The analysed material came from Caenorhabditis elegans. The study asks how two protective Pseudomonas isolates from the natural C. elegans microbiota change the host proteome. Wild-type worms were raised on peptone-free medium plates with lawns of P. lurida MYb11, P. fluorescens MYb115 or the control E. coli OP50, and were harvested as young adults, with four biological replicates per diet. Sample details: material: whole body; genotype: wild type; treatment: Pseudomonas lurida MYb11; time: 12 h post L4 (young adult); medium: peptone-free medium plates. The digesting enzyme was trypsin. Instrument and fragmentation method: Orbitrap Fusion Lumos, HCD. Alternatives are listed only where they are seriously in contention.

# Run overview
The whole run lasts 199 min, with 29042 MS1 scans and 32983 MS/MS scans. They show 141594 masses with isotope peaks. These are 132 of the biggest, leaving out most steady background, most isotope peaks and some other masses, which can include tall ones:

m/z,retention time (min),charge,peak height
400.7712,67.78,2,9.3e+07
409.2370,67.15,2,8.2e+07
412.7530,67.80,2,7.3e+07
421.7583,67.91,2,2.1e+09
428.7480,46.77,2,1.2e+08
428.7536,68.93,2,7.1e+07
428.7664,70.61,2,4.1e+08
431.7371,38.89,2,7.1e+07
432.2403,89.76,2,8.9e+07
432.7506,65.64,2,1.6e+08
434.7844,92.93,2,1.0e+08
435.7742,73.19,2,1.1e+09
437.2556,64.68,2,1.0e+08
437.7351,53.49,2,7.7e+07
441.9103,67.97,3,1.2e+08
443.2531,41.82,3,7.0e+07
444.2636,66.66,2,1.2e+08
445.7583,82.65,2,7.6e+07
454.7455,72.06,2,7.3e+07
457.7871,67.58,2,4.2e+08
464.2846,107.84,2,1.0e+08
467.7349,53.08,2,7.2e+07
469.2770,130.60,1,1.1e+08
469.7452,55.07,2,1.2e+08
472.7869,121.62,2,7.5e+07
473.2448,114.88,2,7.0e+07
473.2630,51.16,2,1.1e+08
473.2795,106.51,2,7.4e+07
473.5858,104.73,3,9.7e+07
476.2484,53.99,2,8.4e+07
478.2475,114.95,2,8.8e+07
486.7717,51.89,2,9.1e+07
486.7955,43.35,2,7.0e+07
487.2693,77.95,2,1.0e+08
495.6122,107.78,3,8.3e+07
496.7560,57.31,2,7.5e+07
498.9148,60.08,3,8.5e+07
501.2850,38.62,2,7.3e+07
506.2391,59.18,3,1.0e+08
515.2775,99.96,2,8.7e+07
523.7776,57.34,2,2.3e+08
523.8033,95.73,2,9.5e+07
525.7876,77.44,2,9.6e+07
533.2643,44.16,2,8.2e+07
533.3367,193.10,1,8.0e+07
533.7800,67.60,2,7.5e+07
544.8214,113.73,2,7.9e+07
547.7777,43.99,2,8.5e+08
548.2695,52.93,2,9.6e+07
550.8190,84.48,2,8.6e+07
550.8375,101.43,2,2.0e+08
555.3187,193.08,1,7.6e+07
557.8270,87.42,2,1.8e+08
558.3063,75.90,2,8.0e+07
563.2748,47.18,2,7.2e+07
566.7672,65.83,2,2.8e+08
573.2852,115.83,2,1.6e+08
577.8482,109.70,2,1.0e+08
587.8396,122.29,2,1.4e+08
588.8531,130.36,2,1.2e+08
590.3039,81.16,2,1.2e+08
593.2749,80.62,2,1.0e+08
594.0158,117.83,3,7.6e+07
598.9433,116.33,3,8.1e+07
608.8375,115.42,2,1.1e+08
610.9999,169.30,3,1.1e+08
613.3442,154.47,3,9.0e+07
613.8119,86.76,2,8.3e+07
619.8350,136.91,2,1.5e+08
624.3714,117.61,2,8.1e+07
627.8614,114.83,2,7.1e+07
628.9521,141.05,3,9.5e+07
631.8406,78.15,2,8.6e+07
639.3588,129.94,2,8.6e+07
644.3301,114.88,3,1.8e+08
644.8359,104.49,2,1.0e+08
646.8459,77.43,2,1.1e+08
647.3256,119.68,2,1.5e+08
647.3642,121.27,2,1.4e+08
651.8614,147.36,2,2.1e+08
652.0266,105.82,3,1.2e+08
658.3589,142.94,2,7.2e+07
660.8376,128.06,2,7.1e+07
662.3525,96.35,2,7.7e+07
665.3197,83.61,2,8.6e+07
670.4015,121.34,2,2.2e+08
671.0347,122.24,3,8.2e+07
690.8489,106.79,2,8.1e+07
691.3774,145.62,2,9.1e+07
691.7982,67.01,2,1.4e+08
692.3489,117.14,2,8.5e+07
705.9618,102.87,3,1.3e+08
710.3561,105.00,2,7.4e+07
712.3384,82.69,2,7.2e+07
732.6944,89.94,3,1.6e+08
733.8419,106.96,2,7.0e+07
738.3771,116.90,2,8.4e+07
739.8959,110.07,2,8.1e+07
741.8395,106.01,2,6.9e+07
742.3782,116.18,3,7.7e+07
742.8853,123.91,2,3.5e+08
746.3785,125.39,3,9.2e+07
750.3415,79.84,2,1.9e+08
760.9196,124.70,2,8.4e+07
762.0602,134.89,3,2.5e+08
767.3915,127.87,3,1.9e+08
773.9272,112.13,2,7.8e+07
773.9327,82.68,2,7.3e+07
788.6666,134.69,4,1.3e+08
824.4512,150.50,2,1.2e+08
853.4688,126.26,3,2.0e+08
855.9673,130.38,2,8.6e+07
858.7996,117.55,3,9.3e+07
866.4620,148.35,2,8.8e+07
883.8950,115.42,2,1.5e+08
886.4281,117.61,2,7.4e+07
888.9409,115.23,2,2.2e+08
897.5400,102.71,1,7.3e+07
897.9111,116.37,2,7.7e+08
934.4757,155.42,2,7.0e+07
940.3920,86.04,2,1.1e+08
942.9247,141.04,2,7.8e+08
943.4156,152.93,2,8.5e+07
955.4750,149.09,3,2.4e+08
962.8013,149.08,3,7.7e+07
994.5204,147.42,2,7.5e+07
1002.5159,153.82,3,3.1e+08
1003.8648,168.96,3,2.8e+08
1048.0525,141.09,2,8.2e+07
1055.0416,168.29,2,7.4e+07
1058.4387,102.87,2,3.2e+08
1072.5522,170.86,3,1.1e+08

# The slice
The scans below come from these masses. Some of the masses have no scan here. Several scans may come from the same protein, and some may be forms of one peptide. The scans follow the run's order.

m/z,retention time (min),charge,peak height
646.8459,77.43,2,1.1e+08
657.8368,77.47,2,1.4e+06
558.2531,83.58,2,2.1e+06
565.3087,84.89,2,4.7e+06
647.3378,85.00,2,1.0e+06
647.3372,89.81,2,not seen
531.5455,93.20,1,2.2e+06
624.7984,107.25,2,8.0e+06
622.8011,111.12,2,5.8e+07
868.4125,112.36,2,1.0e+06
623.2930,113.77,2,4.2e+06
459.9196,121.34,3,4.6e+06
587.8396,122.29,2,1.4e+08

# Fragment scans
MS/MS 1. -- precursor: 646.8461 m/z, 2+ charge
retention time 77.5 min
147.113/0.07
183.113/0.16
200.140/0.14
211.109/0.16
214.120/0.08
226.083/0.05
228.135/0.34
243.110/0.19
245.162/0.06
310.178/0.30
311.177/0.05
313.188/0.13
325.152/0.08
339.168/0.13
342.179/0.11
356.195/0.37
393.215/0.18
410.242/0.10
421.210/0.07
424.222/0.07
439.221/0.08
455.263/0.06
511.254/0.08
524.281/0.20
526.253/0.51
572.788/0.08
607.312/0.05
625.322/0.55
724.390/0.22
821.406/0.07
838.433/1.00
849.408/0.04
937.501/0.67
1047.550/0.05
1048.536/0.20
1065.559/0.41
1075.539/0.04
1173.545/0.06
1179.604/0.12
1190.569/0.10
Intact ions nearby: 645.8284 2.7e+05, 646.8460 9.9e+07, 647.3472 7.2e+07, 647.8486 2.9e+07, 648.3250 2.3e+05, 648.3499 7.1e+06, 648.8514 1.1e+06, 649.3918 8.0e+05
Fragment assignments:
mz,ion
147.113,y_1
310.178,y_2
439.221,y_3
526.253,y_4
625.322,y_5
724.390,y_6
838.433,y_7
937.501,y_8
1065.559,y_9
1179.604,y_10
228.135,b_2
356.195,b_3
455.263,b_4
421.210,y_3-H2O
607.312,y_5-H2O
821.406,y_7-NH3
1047.550,y_9-H2O
1048.536,y_9-NH3
524.281,y_9-H2O^2+
211.109,b_2-NH3
339.168,b_3-NH3
200.140,a_2
214.120,internal VN
243.110,internal NQ
313.188,internal VNV
342.179,internal NQV
Best match: LNQVNVVSEYK - near certain
Protein: Vitellogenin-3 (vit-3, Q9N4J2) (or a close relative)

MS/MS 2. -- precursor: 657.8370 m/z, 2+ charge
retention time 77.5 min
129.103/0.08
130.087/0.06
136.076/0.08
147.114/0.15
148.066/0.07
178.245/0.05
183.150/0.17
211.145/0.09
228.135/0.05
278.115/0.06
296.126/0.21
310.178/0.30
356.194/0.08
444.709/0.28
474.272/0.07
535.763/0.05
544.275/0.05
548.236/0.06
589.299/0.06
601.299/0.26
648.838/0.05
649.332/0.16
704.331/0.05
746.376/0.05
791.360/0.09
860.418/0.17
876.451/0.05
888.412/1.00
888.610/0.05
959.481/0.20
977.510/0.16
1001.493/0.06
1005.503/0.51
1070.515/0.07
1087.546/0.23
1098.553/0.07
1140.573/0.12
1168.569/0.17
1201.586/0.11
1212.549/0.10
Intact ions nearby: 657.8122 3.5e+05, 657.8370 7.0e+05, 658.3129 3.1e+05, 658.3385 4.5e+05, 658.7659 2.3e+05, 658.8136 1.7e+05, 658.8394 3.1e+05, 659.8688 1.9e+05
Compared with scan 1, the neutral mass is about 21.98 Da heavier. Shared peaks include that scan's b_2, b_3, y_1 and y_2. Shifted by that mass: scan 1's y_4 to 548.236, y_6 to 746.376, y_7 to 860.418, y_8 to 959.481, y_9 to 1087.546.
Fragment assignments:
mz,ion
147.114,y_1
310.178,y_2
548.236,y_4
746.376,y_6
860.418,y_7
959.481,y_8
1087.546,y_9
544.275,y_9^2+
1201.586,y_10
601.299,y_10^2+
228.135,b_2
356.194,b_3
1005.503,b_9
1168.569,b_10
129.103,y_1-H2O
130.087,y_1-NH3
1070.515,y_9-NH3
535.763,y_9-NH3^2+
977.510,a_9
1140.573,a_10
648.838,parent-H2O^2+
649.332,parent-NH3^2+
136.076,immonium Y
Best match: LNQVNVVSEYK with a sodium ion in place of a proton (+21.982 Da); the site is not settled - very likely
Protein: Vitellogenin-3 (vit-3, Q9N4J2) (or a close relative)

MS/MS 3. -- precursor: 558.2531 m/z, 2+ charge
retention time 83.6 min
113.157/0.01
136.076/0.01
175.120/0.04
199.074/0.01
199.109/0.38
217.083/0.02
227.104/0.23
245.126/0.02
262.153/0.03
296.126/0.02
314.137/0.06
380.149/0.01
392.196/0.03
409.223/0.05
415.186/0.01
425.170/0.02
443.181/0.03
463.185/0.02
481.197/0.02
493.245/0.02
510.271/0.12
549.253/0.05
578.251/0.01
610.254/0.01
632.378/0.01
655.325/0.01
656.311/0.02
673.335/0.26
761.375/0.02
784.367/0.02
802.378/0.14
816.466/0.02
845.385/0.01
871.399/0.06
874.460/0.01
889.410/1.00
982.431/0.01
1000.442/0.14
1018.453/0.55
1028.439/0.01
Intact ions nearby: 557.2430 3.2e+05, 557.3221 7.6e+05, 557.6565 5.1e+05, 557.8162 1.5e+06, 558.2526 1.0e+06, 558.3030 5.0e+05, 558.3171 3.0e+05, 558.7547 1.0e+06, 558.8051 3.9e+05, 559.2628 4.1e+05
Fragment assignments:
mz,ion
175.120,y_1
262.153,y_2
409.223,y_3
510.271,y_4
673.335,y_5
802.378,y_6
889.410,y_7
1018.453,y_8
227.104,b_2
314.137,b_3
443.181,b_4
245.126,y_2-NH3
392.196,y_3-NH3
493.245,y_4-NH3
655.325,y_5-H2O
656.311,y_5-NH3
784.367,y_6-H2O
871.399,y_7-H2O
1000.442,y_8-H2O
296.126,b_3-H2O
425.170,b_4-H2O
199.109,a_2
415.186,a_4
549.253,parent-H2O^2+
199.074,internal ES-H2O
217.083,internal ES
380.149,internal SEY
481.197,internal SEYT
136.076,immonium Y
Best match: PESEYTFSR - near certain
Protein: Vitellogenin-3 (vit-3, Q9N4J2) (or a close relative)

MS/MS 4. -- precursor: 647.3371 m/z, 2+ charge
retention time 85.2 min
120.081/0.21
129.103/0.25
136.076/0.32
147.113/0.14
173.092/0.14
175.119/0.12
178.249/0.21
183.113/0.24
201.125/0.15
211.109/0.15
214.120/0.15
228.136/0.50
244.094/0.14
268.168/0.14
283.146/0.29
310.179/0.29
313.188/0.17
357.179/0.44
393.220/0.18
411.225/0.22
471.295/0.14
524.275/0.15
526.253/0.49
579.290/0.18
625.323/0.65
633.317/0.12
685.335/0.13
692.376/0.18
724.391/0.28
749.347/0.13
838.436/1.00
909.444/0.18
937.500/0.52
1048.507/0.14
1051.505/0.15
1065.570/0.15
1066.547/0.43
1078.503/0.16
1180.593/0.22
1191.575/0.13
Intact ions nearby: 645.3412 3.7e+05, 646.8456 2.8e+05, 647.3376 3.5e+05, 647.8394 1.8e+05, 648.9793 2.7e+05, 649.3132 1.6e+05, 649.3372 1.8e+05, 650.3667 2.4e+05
Relative to scan 1, this peptide measures about 0.98 Da heavier. Recurring here: that scan's b_2, y_1, y_2, y_4, y_5, y_6, y_7 and y_8. Shifted by that mass: that scan's b_3 to 357.179, y_9 to 1066.547, y_10 to 1180.593.
Fragment assignments:
mz,ion
147.113,y_1
310.179,y_2
526.253,y_4
625.323,y_5
724.391,y_6
838.436,y_7
937.500,y_8
1066.547,y_9
1180.593,y_10
228.136,b_2
357.179,b_3
129.103,y_1-H2O
211.109,b_2-NH3
214.120,internal VN
244.094,internal NQ(deam)
313.188,internal VNV
136.076,immonium Y
Best match: LNQ(deam)VNVVSEYK - near certain
Protein: Vitellogenin-3 (vit-3, Q9N4J2) (or a close relative)

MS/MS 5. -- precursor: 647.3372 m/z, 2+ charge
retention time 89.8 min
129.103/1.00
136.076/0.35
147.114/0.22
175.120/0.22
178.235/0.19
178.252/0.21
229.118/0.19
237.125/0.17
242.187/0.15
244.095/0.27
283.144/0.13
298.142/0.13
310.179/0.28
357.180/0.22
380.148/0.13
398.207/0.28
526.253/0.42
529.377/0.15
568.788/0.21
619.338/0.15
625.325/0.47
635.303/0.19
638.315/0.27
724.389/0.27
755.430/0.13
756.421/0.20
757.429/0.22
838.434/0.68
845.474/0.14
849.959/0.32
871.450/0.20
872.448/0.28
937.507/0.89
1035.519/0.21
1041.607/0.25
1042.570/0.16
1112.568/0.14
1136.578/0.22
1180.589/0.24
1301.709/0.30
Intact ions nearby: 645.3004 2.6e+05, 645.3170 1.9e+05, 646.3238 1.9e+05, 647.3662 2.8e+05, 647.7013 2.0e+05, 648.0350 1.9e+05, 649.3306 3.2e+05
Same precursor as scan 4, but 5 min later. A modification may sit on another residue here, which would move the fragments between the two sites. The peaks in common include that scan's y_1, y_2, y_4, y_5, y_6, y_7, y_8 and y_10.
Fragment assignments:
mz,ion
147.114,y_1
310.179,y_2
526.253,y_4
625.325,y_5
724.389,y_6
838.434,y_7
937.507,y_8
1180.589,y_10
229.118,b_2
357.180,b_3
129.103,y_1-H2O
380.148,internal SEY
136.076,immonium Y
Best match: LN(deam)QVNVVSEYK - near certain
Protein: Vitellogenin-3 (vit-3, Q9N4J2) (or a close relative)

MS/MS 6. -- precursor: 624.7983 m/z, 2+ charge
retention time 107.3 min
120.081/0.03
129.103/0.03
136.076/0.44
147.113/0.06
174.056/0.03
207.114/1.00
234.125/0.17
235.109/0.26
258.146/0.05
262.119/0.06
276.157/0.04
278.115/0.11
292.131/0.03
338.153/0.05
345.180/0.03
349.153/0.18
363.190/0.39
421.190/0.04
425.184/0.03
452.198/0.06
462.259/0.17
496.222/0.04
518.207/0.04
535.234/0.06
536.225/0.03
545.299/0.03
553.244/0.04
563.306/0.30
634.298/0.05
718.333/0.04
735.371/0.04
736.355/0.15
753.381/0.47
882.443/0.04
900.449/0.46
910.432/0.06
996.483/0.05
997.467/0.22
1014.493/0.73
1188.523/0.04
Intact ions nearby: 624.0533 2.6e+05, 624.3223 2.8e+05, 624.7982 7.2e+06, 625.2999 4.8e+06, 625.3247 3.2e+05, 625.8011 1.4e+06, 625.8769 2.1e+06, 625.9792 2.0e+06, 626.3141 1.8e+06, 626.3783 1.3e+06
Fragment assignments:
mz,ion
147.113,y_1
276.157,y_2
363.190,y_3
462.259,y_4
563.306,y_5
753.381,y_6
900.449,y_7
1014.493,y_8
235.109,b_2
349.153,b_3
496.222,b_4
129.103,y_1-H2O
258.146,y_2-H2O
345.180,y_3-H2O
545.299,y_5-H2O
735.371,y_6-H2O
736.355,y_6-NH3
882.443,y_7-H2O
996.483,y_8-H2O
997.467,y_8-NH3
207.114,a_2
234.125,internal NF-CO
262.119,internal NF
278.115,internal YN
292.131,internal W(kyn)T
338.153,internal FW(kyn)
425.184,internal YNF
452.198,internal NFW(kyn)
553.244,internal NFW(kyn)T
120.081,immonium F
136.076,immonium Y
Best match: AYNFW(kyn)TVSEK - very likely
Protein: Vitellogenin-3 (vit-3, Q9N4J2) (or a close relative)

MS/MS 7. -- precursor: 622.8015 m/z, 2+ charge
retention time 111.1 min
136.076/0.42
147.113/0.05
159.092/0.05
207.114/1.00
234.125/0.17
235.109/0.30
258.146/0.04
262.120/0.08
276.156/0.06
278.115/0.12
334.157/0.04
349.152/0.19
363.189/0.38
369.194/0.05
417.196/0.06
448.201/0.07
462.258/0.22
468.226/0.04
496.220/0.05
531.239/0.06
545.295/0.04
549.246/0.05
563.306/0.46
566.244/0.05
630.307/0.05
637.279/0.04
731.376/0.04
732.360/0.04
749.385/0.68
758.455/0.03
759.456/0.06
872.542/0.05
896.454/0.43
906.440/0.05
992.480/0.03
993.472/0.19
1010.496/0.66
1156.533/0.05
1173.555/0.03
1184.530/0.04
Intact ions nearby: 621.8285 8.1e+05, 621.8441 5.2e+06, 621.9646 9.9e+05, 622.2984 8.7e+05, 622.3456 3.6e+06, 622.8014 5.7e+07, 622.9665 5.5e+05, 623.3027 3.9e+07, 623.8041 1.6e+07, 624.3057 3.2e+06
Compared with scan 6, the neutral mass is about 3.99 Da lighter. The peaks in common include that scan's b_2, b_3, b_4, y_1, y_2, y_3, y_4 and y_5. Moved by the same mass: scan 6's y_6 to 749.385, y_7 to 896.454, y_8 to 1010.496.
Fragment assignments:
mz,ion
147.113,y_1
276.156,y_2
363.189,y_3
462.258,y_4
563.306,y_5
749.385,y_6
896.454,y_7
1010.496,y_8
1173.555,y_9
235.109,b_2
349.152,b_3
496.220,b_4
258.146,y_2-H2O
545.295,y_5-H2O
731.376,y_6-H2O
732.360,y_6-NH3
992.480,y_8-H2O
993.472,y_8-NH3
1156.533,y_9-NH3
207.114,a_2
468.226,a_4
234.125,internal NF-CO
262.120,internal NF
278.115,internal YN
334.157,internal FW
448.201,internal NFW
549.246,internal NFWT
136.076,immonium Y
159.092,immonium W
Best match: AYNFWTVSEK - near certain
Protein: Vitellogenin-3 (vit-3, Q9N4J2) (or a close relative)

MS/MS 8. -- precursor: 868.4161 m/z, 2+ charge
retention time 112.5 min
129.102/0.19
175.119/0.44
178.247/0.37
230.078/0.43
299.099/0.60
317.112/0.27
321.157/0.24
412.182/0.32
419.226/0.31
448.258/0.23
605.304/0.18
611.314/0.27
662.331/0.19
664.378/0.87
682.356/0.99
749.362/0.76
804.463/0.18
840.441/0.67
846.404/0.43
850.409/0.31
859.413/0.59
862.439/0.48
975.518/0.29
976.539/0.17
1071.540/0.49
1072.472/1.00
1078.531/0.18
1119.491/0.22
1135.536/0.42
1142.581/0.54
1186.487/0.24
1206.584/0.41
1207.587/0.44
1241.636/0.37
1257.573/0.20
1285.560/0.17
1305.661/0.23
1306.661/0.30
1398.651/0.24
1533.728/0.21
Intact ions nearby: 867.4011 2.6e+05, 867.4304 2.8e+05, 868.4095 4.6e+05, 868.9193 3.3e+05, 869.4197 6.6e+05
Fragment assignments:
mz,ion
175.119,y_1
1078.531,y_10
1135.536,y_11
1206.584,y_12
1305.661,y_13
230.078,b_2
317.112,b_3
1142.581,y_12-CH4SO
299.099,b_3-H2O
412.182,b_4-H2O
859.413,parent-NH3^2+
1207.587,y_12 isotope
1306.661,y_13 isotope
Best match: NDSIVAGGGAIEM(ox)ELSR as its M+1 isotope - very likely

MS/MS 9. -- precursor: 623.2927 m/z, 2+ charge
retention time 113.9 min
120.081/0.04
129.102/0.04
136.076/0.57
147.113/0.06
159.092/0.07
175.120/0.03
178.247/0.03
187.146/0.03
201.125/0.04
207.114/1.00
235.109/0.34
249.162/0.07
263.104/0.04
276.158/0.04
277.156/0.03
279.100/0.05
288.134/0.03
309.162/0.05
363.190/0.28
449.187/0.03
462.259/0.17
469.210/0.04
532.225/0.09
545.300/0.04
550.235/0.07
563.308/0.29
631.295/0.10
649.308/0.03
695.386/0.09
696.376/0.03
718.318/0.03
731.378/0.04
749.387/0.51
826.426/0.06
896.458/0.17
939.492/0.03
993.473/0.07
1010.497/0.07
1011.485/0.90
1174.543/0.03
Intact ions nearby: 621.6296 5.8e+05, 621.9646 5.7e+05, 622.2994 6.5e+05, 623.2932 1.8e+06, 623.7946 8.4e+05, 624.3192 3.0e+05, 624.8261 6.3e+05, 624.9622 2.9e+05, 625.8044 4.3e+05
Relative to scan 7, this peptide measures about 0.98 Da heavier. The peaks in common include that scan's b_2, y_1, y_2, y_3, y_4, y_5, y_6 and y_7. Shifted by that mass: that scan's y_8 to 1011.485, y_9 to 1174.543.
Fragment assignments:
mz,ion
147.113,y_1
276.158,y_2
363.190,y_3
462.259,y_4
563.308,y_5
749.387,y_6
896.458,y_7
1011.485,y_8
1174.543,y_9
235.109,b_2
129.102,y_1-H2O
545.300,y_5-H2O
731.378,y_6-H2O
993.473,y_8-H2O
207.114,a_2
201.125,internal TV
263.104,internal N(deam)F
279.100,internal YN(deam)
288.134,internal WT
449.187,internal N(deam)FW
550.235,internal N(deam)FWT
120.081,immonium F
136.076,immonium Y
159.092,immonium W
Best match: AYN(deam)FWTVSEK - near certain
Protein: Vitellogenin-3 (vit-3, Q9N4J2) (or a close relative)

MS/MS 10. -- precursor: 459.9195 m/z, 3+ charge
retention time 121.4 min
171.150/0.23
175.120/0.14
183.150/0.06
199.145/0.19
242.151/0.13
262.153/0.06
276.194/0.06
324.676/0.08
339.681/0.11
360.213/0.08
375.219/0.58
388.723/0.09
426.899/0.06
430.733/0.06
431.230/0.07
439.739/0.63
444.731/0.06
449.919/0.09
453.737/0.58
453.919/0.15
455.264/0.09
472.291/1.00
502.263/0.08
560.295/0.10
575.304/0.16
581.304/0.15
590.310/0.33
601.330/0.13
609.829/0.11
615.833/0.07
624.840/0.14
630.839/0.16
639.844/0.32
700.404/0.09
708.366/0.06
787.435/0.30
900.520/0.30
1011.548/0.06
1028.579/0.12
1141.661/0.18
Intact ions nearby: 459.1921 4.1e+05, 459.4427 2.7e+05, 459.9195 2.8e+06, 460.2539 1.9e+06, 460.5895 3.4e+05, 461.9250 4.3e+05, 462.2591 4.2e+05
Fragment assignments: -
Best match: unknown

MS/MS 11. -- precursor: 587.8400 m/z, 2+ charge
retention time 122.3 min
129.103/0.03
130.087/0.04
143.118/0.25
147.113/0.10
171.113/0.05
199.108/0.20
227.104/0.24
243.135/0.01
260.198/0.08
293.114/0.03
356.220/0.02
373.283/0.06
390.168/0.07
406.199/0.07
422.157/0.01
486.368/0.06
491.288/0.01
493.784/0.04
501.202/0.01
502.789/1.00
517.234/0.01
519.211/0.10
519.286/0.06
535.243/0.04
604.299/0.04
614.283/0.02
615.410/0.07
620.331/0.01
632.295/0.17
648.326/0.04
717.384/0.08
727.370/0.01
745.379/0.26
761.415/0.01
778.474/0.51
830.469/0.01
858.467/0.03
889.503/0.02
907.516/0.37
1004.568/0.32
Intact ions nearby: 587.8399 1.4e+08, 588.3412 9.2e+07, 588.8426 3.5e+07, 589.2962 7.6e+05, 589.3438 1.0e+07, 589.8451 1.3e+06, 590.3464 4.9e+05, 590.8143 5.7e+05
Fragment assignments:
mz,ion
147.113,y_1
260.198,y_2
373.283,y_3
486.368,y_4
615.410,y_5
778.474,y_6
907.516,y_7
1004.568,y_8
502.789,y_8^2+
171.113,b_2
129.103,y_1-H2O
130.087,y_1-NH3
889.503,y_7-H2O
493.784,y_8-H2O^2+
143.118,a_2
199.108,internal PE-CO
227.104,internal PE
243.135,internal EL
293.114,internal EY
356.220,internal ELL
390.168,internal PEY
406.199,internal YEL
422.157,internal EYE
519.211,internal PEYE
519.286,internal YELL
535.243,internal EYEL
632.295,internal PEYEL
745.379,internal PEYELL
Best match: GIPEYELLIK - near certain
Protein: Vitellogenin-3 (vit-3, Q9N4J2) (or a close relative)

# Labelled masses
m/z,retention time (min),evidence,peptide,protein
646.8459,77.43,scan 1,LNQVNVVSEYK,vit-3 (or a close relative)
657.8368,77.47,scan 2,"LNQVNVVSEYK plus a sodium ion in place of a proton (+21.982 Da), site not determined",vit-3 (or a close relative)
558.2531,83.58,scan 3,PESEYTFSR,vit-3 (or a close relative)
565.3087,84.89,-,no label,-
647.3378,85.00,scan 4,LNQ(deam)VNVVSEYK,vit-3 (or a close relative)
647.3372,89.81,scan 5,LN(deam)QVNVVSEYK,vit-3 (or a close relative)
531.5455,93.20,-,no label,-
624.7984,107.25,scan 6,AYNFW(kyn)TVSEK,vit-3 (or a close relative)
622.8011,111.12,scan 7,AYNFWTVSEK,vit-3 (or a close relative)
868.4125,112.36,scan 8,NDSIVAGGGAIEM(ox)ELSR as its M+1 isotope,-
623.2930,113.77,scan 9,AYN(deam)FWTVSEK,vit-3 (or a close relative)
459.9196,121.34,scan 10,no label,-
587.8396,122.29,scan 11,GIPEYELLIK,vit-3 (or a close relative)

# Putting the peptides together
- Scans 1, 2, 3, 4, 5, 6, 7, 9 and 11: 4 peptides of Vitellogenin-3 (vit-3, Q9N4J2). These scans cover residues 1192-1201, 1205-1215, 1218-1226 and 1233-1242 of its 1603 residues. Each could also come from a close relative.